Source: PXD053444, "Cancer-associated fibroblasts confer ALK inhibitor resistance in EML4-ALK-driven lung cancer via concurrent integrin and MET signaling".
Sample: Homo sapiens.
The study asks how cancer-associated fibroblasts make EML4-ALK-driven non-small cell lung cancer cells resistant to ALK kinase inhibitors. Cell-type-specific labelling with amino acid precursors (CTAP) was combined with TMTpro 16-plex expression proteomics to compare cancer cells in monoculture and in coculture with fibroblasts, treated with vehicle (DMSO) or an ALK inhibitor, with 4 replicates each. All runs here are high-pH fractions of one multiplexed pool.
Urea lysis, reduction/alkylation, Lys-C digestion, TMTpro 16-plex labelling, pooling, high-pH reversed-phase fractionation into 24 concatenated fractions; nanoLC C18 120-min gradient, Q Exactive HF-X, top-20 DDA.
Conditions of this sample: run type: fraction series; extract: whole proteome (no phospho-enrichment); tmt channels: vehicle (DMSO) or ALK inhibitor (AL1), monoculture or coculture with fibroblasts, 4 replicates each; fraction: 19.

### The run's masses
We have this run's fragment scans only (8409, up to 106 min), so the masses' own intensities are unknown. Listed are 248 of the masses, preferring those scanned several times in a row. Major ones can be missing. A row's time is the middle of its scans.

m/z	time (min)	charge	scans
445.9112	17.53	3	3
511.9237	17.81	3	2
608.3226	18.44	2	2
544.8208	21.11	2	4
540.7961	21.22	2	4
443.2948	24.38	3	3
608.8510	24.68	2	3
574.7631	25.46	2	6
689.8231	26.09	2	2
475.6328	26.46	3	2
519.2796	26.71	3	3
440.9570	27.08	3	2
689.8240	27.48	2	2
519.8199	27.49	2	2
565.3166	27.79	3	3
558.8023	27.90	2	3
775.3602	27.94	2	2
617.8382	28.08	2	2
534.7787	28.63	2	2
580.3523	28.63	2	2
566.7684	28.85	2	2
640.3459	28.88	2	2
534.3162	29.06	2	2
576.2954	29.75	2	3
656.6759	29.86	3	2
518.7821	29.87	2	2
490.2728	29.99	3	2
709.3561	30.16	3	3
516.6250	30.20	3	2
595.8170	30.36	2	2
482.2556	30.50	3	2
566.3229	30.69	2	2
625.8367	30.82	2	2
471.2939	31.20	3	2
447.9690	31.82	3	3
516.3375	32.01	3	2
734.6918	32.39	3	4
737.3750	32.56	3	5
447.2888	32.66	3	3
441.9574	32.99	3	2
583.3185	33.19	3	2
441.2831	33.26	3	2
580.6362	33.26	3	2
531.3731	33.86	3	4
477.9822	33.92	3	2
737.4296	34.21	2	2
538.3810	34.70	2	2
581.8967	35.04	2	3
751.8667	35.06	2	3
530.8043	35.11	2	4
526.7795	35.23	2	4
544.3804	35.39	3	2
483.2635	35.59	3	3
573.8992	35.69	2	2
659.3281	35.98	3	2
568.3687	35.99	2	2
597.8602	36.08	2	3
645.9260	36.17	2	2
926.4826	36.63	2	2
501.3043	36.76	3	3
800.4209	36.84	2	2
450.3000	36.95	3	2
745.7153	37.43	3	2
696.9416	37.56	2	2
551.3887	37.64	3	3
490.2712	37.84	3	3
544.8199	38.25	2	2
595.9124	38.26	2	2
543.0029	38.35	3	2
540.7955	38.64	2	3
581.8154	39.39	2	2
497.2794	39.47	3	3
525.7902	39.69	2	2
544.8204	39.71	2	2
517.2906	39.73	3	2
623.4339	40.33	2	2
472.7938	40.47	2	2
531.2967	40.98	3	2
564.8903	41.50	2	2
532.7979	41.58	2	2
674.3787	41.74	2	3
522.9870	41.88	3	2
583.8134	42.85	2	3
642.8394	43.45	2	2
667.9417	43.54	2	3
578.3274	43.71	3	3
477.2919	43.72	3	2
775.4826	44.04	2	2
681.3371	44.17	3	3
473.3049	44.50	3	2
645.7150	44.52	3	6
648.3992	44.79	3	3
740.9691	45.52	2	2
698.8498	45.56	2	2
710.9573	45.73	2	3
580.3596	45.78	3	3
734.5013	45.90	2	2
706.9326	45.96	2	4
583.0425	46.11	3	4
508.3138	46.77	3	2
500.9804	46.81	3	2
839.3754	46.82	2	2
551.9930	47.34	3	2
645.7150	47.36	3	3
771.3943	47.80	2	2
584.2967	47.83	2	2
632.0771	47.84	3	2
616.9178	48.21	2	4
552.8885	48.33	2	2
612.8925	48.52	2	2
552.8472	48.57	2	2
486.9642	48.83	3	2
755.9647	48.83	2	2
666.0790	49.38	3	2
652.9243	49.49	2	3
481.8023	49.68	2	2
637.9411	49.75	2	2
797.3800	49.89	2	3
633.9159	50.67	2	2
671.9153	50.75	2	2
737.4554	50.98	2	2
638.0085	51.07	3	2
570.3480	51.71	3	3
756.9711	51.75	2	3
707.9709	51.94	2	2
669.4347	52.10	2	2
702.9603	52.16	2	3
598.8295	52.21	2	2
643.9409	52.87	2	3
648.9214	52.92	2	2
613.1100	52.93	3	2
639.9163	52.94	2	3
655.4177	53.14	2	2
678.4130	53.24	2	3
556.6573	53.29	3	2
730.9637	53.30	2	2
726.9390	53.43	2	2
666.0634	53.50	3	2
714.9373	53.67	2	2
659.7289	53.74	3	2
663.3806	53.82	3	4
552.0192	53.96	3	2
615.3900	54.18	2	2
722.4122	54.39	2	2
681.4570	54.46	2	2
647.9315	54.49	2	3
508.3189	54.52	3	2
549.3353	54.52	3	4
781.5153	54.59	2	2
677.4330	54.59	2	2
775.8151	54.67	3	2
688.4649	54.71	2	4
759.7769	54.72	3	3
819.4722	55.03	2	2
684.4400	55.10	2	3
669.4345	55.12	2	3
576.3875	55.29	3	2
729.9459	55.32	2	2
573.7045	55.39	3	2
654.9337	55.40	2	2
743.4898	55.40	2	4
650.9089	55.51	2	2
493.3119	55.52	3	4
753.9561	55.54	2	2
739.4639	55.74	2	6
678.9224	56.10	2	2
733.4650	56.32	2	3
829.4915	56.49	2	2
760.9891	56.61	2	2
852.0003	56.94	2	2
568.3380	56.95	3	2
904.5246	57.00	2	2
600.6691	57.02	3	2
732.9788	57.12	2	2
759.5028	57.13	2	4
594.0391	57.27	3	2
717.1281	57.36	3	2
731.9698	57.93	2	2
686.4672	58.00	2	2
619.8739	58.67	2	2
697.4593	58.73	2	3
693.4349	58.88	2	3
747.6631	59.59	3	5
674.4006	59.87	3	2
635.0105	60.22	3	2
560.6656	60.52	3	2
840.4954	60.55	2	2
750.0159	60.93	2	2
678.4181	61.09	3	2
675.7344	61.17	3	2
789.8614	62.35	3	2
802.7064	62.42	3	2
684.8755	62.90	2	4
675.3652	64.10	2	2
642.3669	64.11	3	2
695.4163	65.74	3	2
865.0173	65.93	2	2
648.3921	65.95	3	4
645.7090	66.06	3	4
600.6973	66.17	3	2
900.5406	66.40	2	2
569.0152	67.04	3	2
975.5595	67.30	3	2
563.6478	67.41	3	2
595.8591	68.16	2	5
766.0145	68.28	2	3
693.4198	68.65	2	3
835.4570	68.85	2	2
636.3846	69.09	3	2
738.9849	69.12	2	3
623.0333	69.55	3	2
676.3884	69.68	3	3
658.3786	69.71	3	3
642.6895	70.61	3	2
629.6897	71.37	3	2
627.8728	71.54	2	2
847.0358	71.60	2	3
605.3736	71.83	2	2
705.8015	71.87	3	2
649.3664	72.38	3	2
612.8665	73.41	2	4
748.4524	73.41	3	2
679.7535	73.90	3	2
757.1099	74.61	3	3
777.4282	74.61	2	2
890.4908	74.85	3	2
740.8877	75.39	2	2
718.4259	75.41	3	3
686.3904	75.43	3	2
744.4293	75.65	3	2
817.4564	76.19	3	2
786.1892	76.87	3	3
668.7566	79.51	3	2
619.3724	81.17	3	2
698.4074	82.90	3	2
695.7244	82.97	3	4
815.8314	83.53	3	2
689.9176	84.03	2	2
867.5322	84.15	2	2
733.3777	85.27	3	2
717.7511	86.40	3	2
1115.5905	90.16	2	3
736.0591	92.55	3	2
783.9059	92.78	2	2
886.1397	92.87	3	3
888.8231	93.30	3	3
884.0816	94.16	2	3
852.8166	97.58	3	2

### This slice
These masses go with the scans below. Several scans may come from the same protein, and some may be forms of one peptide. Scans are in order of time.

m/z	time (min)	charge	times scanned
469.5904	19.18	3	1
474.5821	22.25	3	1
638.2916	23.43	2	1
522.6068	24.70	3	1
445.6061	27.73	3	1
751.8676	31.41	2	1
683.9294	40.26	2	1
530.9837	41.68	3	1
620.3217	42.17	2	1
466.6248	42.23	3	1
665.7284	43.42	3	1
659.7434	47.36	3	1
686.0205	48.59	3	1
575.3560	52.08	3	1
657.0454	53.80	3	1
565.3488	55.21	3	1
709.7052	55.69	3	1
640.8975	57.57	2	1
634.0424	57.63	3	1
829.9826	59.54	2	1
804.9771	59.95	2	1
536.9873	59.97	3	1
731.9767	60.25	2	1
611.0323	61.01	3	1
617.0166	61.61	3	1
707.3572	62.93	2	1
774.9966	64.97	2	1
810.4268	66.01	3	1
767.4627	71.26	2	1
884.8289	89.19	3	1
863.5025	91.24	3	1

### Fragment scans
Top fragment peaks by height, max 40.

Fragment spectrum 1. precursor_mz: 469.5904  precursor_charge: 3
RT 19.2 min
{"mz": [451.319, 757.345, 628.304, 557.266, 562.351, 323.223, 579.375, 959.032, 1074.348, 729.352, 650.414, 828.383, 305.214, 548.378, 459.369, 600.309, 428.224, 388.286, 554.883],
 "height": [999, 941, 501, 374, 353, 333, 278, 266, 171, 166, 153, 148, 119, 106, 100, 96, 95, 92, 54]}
Annotated peaks:
m/z 451.319: y1
m/z 579.375: y2
m/z 650.414: y3
m/z 428.224: b4
m/z 557.266: b5
m/z 628.304: b6
m/z 757.345: b7
m/z 828.383: b8
m/z 562.351: y2-NH3
m/z 600.309: a6
m/z 729.352: a7
m/z 305.214: tag ion
Assignment: ARAEEAEAQK[+304.2071], probability 99%

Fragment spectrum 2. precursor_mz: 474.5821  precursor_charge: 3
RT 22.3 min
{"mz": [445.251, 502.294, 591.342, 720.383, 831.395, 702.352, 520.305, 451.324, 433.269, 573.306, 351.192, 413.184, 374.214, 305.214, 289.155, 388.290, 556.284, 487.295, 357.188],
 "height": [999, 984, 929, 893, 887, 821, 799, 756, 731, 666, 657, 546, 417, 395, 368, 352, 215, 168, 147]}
Annotated peaks:
m/z 374.214: y3
m/z 445.251: y4
m/z 573.306: y5
m/z 702.352: y6
m/z 831.395: y7
m/z 433.269: b1
m/z 520.305: b2
m/z 591.342: b3
m/z 720.383: b4
m/z 357.188: y3-NH3
m/z 556.284: y5-NH3
m/z 502.294: b2-H2O
m/z 305.214: tag ion
Assignment: [+304.2071]-QSAEEQAQAR, probability 99%

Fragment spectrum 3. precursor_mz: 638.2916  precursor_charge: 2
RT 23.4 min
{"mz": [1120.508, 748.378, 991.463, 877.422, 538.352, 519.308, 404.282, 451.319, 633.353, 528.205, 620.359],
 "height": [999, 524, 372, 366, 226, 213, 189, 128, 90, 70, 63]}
Annotated peaks:
m/z 528.205: y4
m/z 404.282: b1
m/z 519.308: b2
m/z 633.353: b3
m/z 748.378: b4
m/z 877.422: b5
m/z 991.463: b6
m/z 1120.508: b7
Assignment: [+304.2071]-VDNDENEH, probability 99%

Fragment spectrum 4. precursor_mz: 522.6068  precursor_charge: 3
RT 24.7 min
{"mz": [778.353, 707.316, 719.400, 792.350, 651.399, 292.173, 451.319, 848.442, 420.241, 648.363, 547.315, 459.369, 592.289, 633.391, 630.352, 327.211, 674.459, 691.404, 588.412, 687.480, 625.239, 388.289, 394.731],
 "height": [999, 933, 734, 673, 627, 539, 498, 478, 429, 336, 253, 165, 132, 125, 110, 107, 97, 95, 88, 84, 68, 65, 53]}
Annotated peaks:
m/z 451.319: y1
m/z 651.399: y3
m/z 394.731: y4 2+
m/z 420.241: b1
m/z 592.289: b3
m/z 707.316: b4
m/z 778.353: b5
m/z 633.391: y3-H2O
Assignment: [+304.2071]-DGDDAHEAK[+304.2071], probability 99%

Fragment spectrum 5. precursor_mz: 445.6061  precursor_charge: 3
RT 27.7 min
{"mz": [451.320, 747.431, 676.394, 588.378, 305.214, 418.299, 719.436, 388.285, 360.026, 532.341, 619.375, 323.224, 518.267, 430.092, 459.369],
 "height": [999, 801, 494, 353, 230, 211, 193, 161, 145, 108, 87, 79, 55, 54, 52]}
Annotated peaks:
m/z 451.320: y1
m/z 588.378: y2
m/z 418.299: b1
m/z 532.341: b2
m/z 619.375: b3
m/z 676.394: b4
m/z 747.431: b5
m/z 719.436: a5
m/z 305.214: tag ion
Assignment: [+304.2071]-INSGAHK[+304.2071], probability 99%

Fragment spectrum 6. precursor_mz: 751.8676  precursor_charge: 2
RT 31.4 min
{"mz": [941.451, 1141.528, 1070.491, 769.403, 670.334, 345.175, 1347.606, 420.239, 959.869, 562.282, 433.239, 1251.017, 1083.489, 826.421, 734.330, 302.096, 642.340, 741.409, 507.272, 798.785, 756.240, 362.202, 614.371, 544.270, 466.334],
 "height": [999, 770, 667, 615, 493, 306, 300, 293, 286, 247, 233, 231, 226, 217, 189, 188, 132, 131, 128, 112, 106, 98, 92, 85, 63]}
Annotated peaks: no ion series assigned
Assignment: none found

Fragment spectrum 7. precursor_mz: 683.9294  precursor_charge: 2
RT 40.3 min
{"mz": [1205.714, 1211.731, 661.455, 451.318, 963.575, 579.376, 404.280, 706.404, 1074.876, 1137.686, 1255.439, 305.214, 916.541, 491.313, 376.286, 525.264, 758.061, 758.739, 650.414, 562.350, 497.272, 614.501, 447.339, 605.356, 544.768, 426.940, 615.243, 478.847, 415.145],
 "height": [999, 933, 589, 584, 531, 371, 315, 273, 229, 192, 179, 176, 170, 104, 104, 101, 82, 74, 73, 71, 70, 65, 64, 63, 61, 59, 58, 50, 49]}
Annotated peaks:
m/z 451.318: y1
m/z 661.455: y3
m/z 963.575: y7
m/z 404.280: b1
m/z 491.313: b2
m/z 605.356: b4
m/z 706.404: b5
m/z 916.541: b7
m/z 376.286: a1
m/z 305.214: tag ion
Assignment: [+304.2071]-VSGGTPIK[+304.2071], probability 98%

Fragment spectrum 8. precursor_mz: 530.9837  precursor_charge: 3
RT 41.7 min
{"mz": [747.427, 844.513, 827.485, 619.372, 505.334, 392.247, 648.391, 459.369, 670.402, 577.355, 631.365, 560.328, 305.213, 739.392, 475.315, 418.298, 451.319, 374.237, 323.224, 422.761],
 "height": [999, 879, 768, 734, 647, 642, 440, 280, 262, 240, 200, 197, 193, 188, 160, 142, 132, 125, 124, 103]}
Annotated peaks:
m/z 577.355: y4
m/z 648.391: y5
m/z 374.237: y6 2+
m/z 844.513: y7
m/z 422.761: y7 2+
m/z 392.247: b1
m/z 505.334: b2
m/z 619.372: b3
m/z 747.427: b4
m/z 560.328: y4-NH3
m/z 631.365: y5-NH3
m/z 827.485: y7-NH3
m/z 670.402: PVAFVR internal
m/z 305.213: tag ion
Assignment: [+304.2071]-SINQPVAFVRR, probability 99%

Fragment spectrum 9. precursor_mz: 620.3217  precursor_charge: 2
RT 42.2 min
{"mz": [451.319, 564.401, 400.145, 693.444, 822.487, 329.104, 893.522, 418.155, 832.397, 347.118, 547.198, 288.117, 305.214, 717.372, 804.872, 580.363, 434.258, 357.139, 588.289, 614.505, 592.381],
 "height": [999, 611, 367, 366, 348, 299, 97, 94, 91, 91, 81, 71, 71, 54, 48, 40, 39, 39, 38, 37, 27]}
Annotated peaks:
m/z 451.319: y1
m/z 564.401: y2
m/z 693.444: y3
m/z 822.487: y4
m/z 893.522: y5
m/z 347.118: b4
m/z 418.155: b5
m/z 547.198: b6
m/z 329.104: b4-H2O
m/z 400.145: b5-H2O
m/z 288.117: SAE internal
m/z 305.214: tag ion
Assignment: GDSSAEELK[+304.2071], probability 99%

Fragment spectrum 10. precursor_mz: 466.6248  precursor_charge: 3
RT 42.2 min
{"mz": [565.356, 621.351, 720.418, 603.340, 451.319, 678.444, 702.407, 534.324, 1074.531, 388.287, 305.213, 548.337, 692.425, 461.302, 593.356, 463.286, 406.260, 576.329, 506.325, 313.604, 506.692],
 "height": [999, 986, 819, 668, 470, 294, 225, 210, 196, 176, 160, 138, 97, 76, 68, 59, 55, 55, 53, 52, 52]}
Annotated peaks:
m/z 451.319: y1
m/z 565.356: y2
m/z 678.444: y3
m/z 406.260: b1
m/z 463.286: b2
m/z 534.324: b3
m/z 621.351: b4
m/z 720.418: b5
m/z 548.337: y2-NH3
m/z 603.340: b4-H2O
m/z 702.407: b5-H2O
m/z 506.325: a3
m/z 593.356: a4
m/z 692.425: a5
m/z 305.213: tag ion
Assignment: [+304.2071]-TGASVLNK[+304.2071], probability 99%

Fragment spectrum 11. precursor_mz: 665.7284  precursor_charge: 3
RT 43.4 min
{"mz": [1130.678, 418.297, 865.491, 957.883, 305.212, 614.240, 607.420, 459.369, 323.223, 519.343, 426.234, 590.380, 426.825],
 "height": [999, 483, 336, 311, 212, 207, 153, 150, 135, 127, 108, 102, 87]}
Annotated peaks:
m/z 607.420: y2
m/z 1130.678: y7
m/z 418.297: b1
m/z 519.343: b2
m/z 590.380: b3
m/z 865.491: b6
m/z 305.212: tag ion
Assignment: [+304.2071]-LTASSTPPTLDRK[+304.2071], probability 90%

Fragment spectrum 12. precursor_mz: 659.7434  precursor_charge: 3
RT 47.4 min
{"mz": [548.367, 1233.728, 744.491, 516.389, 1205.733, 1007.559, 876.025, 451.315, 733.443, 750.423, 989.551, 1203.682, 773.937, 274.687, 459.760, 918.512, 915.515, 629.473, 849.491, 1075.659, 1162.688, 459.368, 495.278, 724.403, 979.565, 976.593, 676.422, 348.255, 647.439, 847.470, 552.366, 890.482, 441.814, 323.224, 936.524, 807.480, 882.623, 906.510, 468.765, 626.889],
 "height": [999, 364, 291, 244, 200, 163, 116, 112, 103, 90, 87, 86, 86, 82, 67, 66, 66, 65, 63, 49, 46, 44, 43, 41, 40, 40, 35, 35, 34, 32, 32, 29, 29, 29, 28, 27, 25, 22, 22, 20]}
Annotated peaks:
m/z 451.315: y1
m/z 548.367: y2
m/z 274.687: y2 2+
m/z 647.439: y3
m/z 744.491: y4
m/z 876.025: y15 2+
m/z 976.593: b10
m/z 1075.659: b11
m/z 1162.688: b12
m/z 1233.728: b13
m/z 1205.733: a13
Assignment: LIPAPRGTGIVSAPVPK[+304.2071], probability 99%

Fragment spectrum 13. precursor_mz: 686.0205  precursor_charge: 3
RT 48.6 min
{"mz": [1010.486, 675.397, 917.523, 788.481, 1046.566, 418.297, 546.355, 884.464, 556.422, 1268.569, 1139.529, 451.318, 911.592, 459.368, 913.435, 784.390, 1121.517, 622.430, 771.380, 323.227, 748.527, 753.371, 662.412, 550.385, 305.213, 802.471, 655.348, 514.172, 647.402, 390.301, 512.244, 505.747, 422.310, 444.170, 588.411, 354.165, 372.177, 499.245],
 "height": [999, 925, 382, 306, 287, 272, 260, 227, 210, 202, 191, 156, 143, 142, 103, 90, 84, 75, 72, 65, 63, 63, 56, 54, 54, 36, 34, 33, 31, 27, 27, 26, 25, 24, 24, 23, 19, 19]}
Annotated peaks:
m/z 499.245: y4
m/z 655.348: y5
m/z 784.390: y6
m/z 913.435: y7
m/z 1010.486: y8
m/z 505.747: y8 2+
m/z 1139.529: y9
m/z 1268.569: y10
m/z 418.297: b1
m/z 546.355: b2
m/z 675.397: b3
m/z 788.481: b4
m/z 917.523: b5
m/z 1046.566: b6
m/z 1121.517: y9-H2O
m/z 390.301: a1
m/z 647.402: a3
m/z 354.165: ELE-H2O internal
m/z 372.177: ELE internal
m/z 512.244: PEER internal
m/z 305.213: tag ion
Assignment: [+304.2071]-IQELEEPEERHTEL, probability 99%

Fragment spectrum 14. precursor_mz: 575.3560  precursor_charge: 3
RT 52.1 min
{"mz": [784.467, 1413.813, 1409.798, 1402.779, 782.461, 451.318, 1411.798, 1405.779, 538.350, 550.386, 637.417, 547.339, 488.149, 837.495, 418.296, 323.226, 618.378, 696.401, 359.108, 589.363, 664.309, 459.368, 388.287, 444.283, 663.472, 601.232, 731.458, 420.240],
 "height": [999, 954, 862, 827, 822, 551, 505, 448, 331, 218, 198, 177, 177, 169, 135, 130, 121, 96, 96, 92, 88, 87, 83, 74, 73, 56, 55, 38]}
Annotated peaks:
m/z 451.318: y1
m/z 538.350: y2
m/z 637.417: y3
m/z 837.495: y5
m/z 589.363: y8 2+
m/z 418.296: b1
m/z 547.339: b2
m/z 618.378: b3
m/z 731.458: b4
m/z 444.283: b5 2+
Assignment: [+304.2071]-LEALRAEVSK[+304.2071], probability 99%

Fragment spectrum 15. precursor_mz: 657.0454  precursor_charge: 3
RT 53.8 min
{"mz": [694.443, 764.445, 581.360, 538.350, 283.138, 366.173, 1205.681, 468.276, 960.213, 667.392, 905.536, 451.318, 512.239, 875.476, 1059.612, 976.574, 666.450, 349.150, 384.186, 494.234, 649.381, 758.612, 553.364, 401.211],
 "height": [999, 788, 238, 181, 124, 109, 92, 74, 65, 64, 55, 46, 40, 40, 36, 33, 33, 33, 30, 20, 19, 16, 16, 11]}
Annotated peaks:
m/z 451.318: y1
m/z 538.350: y2
m/z 667.392: y3
m/z 764.445: y4
m/z 468.276: b1
m/z 581.360: b2
m/z 694.443: b3
m/z 905.536: b5
m/z 976.574: b6
m/z 1205.681: b8
m/z 649.381: y3-H2O
m/z 875.476: y5-NH3
m/z 1059.612: b7-H2O
m/z 553.364: a2
m/z 666.450: a3
m/z 283.138: PNA internal
m/z 384.186: PNAT internal
Assignment: [+304.2071]-YLIPNATQPESK[+304.2071], probability 99%

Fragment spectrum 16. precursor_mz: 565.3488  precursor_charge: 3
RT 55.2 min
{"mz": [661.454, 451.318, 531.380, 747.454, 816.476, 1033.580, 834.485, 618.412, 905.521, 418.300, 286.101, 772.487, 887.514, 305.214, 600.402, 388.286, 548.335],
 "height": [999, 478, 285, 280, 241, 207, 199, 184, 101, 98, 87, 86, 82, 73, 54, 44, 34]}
Annotated peaks:
m/z 451.318: y1
m/z 661.454: y3
m/z 418.300: b1
m/z 531.380: b2
m/z 618.412: b3
m/z 747.454: b4
m/z 834.485: b5
m/z 905.521: b6
m/z 1033.580: b7
m/z 772.487: y4-NH3
m/z 600.402: b3-H2O
m/z 816.476: b5-H2O
m/z 887.514: b6-H2O
m/z 305.214: tag ion
Assignment: [+304.2071]-LLSESAQPLK[+304.2071], probability 99%

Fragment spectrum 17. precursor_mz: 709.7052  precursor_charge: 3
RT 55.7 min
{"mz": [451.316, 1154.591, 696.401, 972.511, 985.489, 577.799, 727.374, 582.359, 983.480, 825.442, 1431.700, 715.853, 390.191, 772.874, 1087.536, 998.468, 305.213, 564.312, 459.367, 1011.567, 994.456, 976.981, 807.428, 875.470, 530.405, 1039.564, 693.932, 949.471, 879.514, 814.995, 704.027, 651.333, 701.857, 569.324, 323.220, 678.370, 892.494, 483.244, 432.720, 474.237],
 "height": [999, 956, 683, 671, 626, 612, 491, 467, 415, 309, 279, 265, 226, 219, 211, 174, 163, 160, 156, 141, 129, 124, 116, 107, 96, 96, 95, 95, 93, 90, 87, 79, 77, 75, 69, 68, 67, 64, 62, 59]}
Annotated peaks:
m/z 451.316: y1
m/z 582.359: y2
m/z 696.401: y3
m/z 825.442: y4
m/z 972.511: y5
m/z 1087.536: y6
m/z 892.494: b6
m/z 1039.564: b7
m/z 1154.591: b8
m/z 577.799: b8 2+
m/z 651.333: b9 2+
m/z 715.853: b10 2+
m/z 772.874: b11 2+
m/z 807.428: y4-H2O
m/z 875.470: b6-NH3
m/z 1011.567: a7
m/z 305.213: tag ion
Assignment: [+304.2071]-RMAGTAFDFENMK[+304.2071] at M+1, probability 99%

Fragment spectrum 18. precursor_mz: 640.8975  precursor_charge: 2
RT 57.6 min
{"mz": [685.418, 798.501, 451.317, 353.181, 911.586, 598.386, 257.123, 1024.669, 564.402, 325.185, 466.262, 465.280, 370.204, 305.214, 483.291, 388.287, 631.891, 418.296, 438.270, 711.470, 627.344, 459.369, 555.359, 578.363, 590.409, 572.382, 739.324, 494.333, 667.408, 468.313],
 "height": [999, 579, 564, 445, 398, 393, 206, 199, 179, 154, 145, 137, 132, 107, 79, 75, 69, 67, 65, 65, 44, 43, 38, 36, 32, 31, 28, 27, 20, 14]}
Annotated peaks:
m/z 451.317: y1
m/z 598.386: y2
m/z 685.418: y3
m/z 798.501: y4
m/z 911.586: y5
m/z 1024.669: y6
m/z 257.123: b2
m/z 370.204: b3
m/z 483.291: b4
m/z 667.408: y3-H2O
m/z 353.181: b3-NH3
m/z 465.280: b4-H2O
m/z 466.262: b4-NH3
m/z 578.363: b5-H2O
m/z 631.891: precursor-H2O 2+
m/z 468.313: QILL internal
m/z 305.214: tag ion
Assignment: QQILLSFK[+304.2071], probability 99%

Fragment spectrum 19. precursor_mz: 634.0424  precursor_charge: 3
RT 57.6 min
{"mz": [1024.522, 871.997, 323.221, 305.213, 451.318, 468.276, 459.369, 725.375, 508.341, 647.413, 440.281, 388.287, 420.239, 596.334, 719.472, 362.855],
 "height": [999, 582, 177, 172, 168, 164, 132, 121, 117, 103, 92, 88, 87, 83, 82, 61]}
Annotated peaks:
m/z 451.318: y1
m/z 508.341: y2
m/z 468.276: b1
m/z 596.334: b2
m/z 725.375: b3
m/z 1024.522: b6
m/z 647.413: y3-NH3
m/z 440.281: a1
m/z 305.213: tag ion
Assignment: [+304.2071]-YQEALDVIRGK[+304.2071], probability 99%

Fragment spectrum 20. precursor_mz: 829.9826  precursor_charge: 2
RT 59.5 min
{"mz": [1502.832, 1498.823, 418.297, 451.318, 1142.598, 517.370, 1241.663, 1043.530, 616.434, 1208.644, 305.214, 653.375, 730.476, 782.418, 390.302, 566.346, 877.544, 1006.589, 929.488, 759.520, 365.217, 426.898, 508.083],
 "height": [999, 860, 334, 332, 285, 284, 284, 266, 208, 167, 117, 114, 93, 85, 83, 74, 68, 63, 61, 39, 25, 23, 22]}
Annotated peaks:
m/z 451.318: y1
m/z 566.346: y2
m/z 653.375: y3
m/z 782.418: y4
m/z 929.488: y5
m/z 1043.530: y6
m/z 1142.598: y7
m/z 1241.663: y8
m/z 418.297: b1
m/z 517.370: b2
m/z 616.434: b3
m/z 730.476: b4
m/z 877.544: b5
m/z 1006.589: b6
m/z 1208.644: b8
m/z 390.302: a1
m/z 305.214: tag ion
Assignment: [+304.2071]-LVVNFESDK[+304.2071], probability 99%

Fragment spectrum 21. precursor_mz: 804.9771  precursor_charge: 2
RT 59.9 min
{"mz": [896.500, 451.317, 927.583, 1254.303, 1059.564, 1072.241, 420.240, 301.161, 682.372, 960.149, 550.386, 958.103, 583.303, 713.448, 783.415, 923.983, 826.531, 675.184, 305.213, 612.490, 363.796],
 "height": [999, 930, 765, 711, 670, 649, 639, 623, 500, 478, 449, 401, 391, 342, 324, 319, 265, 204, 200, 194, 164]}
Annotated peaks:
m/z 451.317: y1
m/z 550.386: y2
m/z 713.448: y3
m/z 826.531: y4
m/z 927.583: y5
m/z 420.240: b1
m/z 583.303: b2
m/z 682.372: b3
m/z 783.415: b4
m/z 896.500: b5
m/z 1059.564: b6
m/z 305.213: tag ion
Assignment: [+304.2071]-DYVTLYVK[+304.2071], probability 99%

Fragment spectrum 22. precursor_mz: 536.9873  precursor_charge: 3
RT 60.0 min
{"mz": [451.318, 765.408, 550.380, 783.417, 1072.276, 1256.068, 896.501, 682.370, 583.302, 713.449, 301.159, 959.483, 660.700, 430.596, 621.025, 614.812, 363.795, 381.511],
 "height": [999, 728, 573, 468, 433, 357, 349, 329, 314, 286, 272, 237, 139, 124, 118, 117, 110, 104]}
The same neutral mass as scan 21, at another charge and at about the same time. Shared peaks include that scan's b2, b3, b4, b5, y1, y2 and y3.
Annotated peaks:
m/z 451.318: y1
m/z 550.380: y2
m/z 713.449: y3
m/z 583.302: b2
m/z 682.370: b3
m/z 783.417: b4
m/z 896.501: b5
m/z 765.408: b4-H2O
Assignment: [+304.2071]-DYVTLYVK[+304.2071], probability 99%

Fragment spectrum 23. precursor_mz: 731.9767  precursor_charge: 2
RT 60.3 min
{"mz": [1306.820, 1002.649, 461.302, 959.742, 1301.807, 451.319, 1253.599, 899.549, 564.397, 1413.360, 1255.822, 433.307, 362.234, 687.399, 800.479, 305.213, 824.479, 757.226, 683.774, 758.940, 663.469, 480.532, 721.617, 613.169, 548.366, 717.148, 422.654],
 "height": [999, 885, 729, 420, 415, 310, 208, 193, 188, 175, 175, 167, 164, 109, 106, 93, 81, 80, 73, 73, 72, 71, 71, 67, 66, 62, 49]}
Annotated peaks:
m/z 451.319: y1
m/z 564.397: y2
m/z 663.469: y3
m/z 1002.649: y6
m/z 362.234: b1
m/z 461.302: b2
m/z 687.399: b4
m/z 800.479: b5
m/z 899.549: b6
m/z 433.307: a2
m/z 305.213: tag ion
Assignment: [+304.2071]-GVPELVLK[+304.2071], probability 99%

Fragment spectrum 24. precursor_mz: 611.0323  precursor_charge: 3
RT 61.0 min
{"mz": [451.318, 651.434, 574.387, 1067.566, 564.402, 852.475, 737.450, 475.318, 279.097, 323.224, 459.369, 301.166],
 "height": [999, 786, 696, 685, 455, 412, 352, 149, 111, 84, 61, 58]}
Annotated peaks:
m/z 451.318: y1
m/z 564.402: y2
m/z 651.434: y3
m/z 475.318: b2
m/z 574.387: b3
m/z 737.450: b4
m/z 852.475: b5
m/z 1067.566: b8
m/z 279.097: YD internal
Assignment: [+304.2071]-GIVYDTGGLSIK[+304.2071], probability 99%

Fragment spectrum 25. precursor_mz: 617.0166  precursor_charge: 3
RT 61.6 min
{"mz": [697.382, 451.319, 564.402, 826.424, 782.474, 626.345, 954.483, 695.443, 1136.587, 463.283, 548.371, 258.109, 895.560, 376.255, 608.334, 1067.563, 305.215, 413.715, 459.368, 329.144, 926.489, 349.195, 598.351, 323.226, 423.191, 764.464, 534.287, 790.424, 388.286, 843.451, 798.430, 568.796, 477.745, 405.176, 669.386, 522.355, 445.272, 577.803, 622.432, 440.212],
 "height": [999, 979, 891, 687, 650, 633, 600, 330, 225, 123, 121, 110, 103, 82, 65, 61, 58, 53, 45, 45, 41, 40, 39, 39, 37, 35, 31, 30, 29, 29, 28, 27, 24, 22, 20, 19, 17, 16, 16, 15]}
Annotated peaks:
m/z 451.319: y1
m/z 564.402: y2
m/z 695.443: y3
m/z 782.474: y4
m/z 895.560: y5
m/z 376.255: b1
m/z 463.283: b2
m/z 626.345: b3
m/z 697.382: b4
m/z 826.424: b5
m/z 954.483: b6
m/z 1067.563: b7
m/z 764.464: y4-H2O
m/z 445.272: b2-H2O
m/z 608.334: b3-H2O
m/z 1136.587: b8-H2O
m/z 598.351: a3
m/z 669.386: a4
m/z 798.430: a5
m/z 926.489: a6
m/z 258.109: EQ internal
m/z 329.144: AEQ internal
m/z 305.215: tag ion
Assignment: [+304.2071]-ASYAEQLSMLK[+304.2071], probability 99%

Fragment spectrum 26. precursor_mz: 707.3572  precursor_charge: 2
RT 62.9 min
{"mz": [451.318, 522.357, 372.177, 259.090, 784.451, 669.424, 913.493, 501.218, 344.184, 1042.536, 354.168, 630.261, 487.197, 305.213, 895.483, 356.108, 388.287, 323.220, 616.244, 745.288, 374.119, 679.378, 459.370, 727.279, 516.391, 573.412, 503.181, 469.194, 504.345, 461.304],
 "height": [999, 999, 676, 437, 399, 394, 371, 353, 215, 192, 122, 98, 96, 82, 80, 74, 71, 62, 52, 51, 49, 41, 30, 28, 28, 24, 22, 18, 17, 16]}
Annotated peaks:
m/z 451.318: y1
m/z 522.357: y2
m/z 669.424: y3
m/z 784.451: y4
m/z 913.493: y5
m/z 1042.536: y6
m/z 259.090: b2
m/z 372.177: b3
m/z 501.218: b4
m/z 630.261: b5
m/z 745.288: b6
m/z 504.345: y2-H2O
m/z 895.483: y5-H2O
m/z 354.168: b3-H2O
m/z 727.279: b6-H2O
m/z 344.184: a3
m/z 356.108: EED-H2O internal
m/z 374.119: EED internal
m/z 305.213: tag ion
Assignment: [+42.0106]-SELEEDFAK[+304.2071], probability 99%

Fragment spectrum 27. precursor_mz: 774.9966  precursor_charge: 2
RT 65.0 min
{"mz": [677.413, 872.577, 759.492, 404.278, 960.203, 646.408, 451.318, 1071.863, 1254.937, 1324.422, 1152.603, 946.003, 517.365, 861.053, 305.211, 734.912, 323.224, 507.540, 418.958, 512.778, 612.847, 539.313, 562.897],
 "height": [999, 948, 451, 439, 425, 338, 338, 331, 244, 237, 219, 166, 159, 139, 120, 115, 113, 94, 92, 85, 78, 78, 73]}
Annotated peaks:
m/z 451.318: y1
m/z 677.413: y3
m/z 404.278: b1
m/z 517.365: b2
m/z 646.408: b3
m/z 759.492: b4
m/z 872.577: b5
m/z 305.211: tag ion
Assignment: [+304.2071]-VIELLPEK[+304.2071], probability 85%

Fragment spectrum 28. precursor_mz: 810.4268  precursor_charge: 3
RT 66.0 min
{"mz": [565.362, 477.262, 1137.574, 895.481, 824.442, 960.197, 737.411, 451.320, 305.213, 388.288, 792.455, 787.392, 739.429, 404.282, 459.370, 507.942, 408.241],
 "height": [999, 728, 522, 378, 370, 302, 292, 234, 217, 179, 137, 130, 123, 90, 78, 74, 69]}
Annotated peaks:
m/z 451.320: y1
m/z 565.362: y2
m/z 737.411: y4
m/z 824.442: y5
m/z 895.481: y6
m/z 477.262: b2
m/z 787.392: b4
m/z 305.213: tag ion
Assignment: [+304.2071]-GDYFRYLSEVASGDNK[+304.2071], probability 90%

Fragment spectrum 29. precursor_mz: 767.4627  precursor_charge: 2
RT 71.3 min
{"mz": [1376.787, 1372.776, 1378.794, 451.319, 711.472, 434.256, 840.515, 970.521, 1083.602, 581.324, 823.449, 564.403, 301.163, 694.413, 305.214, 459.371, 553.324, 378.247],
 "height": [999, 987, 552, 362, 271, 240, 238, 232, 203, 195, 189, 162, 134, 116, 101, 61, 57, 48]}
Annotated peaks:
m/z 451.319: y1
m/z 564.403: y2
m/z 711.472: y3
m/z 840.515: y4
m/z 434.256: b1
m/z 581.324: b2
m/z 694.413: b3
m/z 823.449: b4
m/z 970.521: b5
m/z 1083.602: b6
m/z 553.324: a2
m/z 305.214: tag ion
Assignment: [+304.2071]-EFIEFLK[+304.2071], probability 99%

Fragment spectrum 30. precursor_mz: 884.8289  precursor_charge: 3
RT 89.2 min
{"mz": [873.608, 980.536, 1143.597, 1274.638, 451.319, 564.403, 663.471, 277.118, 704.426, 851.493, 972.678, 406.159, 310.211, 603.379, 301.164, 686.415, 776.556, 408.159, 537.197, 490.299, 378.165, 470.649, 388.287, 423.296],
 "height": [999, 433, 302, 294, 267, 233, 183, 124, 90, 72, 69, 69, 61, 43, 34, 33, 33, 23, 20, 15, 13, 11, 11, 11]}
Annotated peaks:
m/z 451.319: y1
m/z 564.403: y2
m/z 663.471: y3
m/z 776.556: y4
m/z 873.608: y5
m/z 972.678: y6
m/z 490.299: b2
m/z 603.379: b3
m/z 704.426: b4
m/z 851.493: b5
m/z 980.536: b6
m/z 1143.597: b7
m/z 1274.638: b8
m/z 686.415: b4-H2O
m/z 277.118: FE internal
m/z 310.211: VPI internal
m/z 378.165: TFE internal
m/z 406.159: FEE internal
m/z 408.159: MFE internal
m/z 423.296: PIVI internal
m/z 537.197: MFEE internal
Assignment: [+304.2071]-ANITFEYMFEEVPIVIK[+304.2071] at M+1, probability 99%

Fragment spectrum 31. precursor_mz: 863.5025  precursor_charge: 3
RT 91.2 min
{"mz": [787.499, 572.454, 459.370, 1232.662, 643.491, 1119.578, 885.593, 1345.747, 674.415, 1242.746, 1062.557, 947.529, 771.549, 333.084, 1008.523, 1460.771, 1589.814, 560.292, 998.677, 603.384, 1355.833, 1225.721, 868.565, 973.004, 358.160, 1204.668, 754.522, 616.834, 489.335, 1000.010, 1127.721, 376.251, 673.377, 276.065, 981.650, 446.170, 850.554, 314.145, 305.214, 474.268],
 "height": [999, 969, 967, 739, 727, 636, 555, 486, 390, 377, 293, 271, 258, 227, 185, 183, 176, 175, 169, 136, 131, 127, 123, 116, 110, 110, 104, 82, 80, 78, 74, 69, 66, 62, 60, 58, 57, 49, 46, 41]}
Annotated peaks: no ion series assigned
Assignment: no peptide assigned

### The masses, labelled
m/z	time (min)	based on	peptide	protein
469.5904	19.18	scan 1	ARAEEAEAQK[+304.2071]	PLEC
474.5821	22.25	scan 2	[+304.2071]-QSAEEQAQAR	PLEC
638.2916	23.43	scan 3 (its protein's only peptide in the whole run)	[+304.2071]-VDNDENEH	NPM1 (rests on one peptide)
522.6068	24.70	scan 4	[+304.2071]-DGDDAHEAK[+304.2071]	ITGA6
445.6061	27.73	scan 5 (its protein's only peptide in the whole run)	[+304.2071]-INSGAHK[+304.2071]	APOB (rests on one peptide)
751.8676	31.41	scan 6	unknown	-
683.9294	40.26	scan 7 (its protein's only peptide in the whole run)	[+304.2071]-VSGGTPIK[+304.2071]	ADD3 (rests on one peptide)
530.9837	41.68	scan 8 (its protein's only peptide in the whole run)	[+304.2071]-SINQPVAFVRR	SLIRP (rests on one peptide)
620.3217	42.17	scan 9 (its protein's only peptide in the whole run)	GDSSAEELK[+304.2071]	RPL13 (rests on one peptide)
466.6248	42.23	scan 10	[+304.2071]-TGASVLNK[+304.2071]	DDX1
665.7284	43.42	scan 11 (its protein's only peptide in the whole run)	[+304.2071]-LTASSTPPTLDRK[+304.2071]	XPO4 (rests on one peptide)
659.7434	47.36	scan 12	LIPAPRGTGIVSAPVPK[+304.2071]	RPS2
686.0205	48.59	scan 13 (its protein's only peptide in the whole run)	[+304.2071]-IQELEEPEERHTEL	CES2 (rests on one peptide)
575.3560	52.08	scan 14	[+304.2071]-LEALRAEVSK[+304.2071]	NUMA1
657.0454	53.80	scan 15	[+304.2071]-YLIPNATQPESK[+304.2071]	YWHAB
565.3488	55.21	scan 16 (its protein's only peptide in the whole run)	[+304.2071]-LLSESAQPLK[+304.2071]	TMX1 (rests on one peptide)
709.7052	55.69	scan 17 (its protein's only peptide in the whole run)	[+304.2071]-RMAGTAFDFENMK[+304.2071] at M+1	GDI1 (rests on one peptide)
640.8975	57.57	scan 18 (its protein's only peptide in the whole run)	QQILLSFK[+304.2071]	ANXA11 (rests on one peptide)
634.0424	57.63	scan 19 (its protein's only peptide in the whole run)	[+304.2071]-YQEALDVIRGK[+304.2071]	NAA25 (rests on one peptide)
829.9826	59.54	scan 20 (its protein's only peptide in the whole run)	[+304.2071]-LVVNFESDK[+304.2071]	TGM2 (rests on one peptide)
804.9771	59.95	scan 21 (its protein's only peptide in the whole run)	[+304.2071]-DYVTLYVK[+304.2071]	MANBA (rests on one peptide)
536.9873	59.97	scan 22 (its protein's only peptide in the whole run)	[+304.2071]-DYVTLYVK[+304.2071]	MANBA (rests on one peptide)
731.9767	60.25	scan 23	[+304.2071]-GVPELVLK[+304.2071]	ITGA6
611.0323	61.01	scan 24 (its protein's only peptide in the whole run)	[+304.2071]-GIVYDTGGLSIK[+304.2071]	NPEPL1 (rests on one peptide)
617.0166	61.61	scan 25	[+304.2071]-ASYAEQLSMLK[+304.2071]	NUMA1
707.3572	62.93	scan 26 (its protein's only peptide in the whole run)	[+42.0106]-SELEEDFAK[+304.2071]	PRKG1 (rests on one peptide)
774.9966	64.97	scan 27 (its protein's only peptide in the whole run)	[+304.2071]-VIELLPEK[+304.2071]	RAB3GAP2 (rests on one peptide)
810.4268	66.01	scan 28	[+304.2071]-GDYFRYLSEVASGDNK[+304.2071]	YWHAB
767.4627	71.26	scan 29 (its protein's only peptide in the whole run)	[+304.2071]-EFIEFLK[+304.2071]	RABGEF1 (rests on one peptide)
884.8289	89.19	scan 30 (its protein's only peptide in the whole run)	[+304.2071]-ANITFEYMFEEVPIVIK[+304.2071] at M+1	EIF3H (rests on one peptide)
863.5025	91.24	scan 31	unknown	-

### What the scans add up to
- Scans 1 and 2: 2 peptides of Plectin (PLEC, Q15149). These scans cover residues 1617-1626 and 2256-2265 of its 4684 residues.
- Scans 4 and 23: 2 peptides of Integrin alpha-6 (ITGA6, P23229). These scans cover residues 699-706 and 730-738 of its 1130 residues.
- Scans 14 and 25: 2 peptides of Nuclear mitotic apparatus protein 1 (NUMA1, Q14980). These scans cover residues 1122-1131 and 1431-1441 of its 2115 residues.
- Scans 15 and 28: 2 peptides of 14-3-3 protein beta/alpha (YWHAB, P31946). These scans cover residues 106-117 and 125-140 of its 246 residues.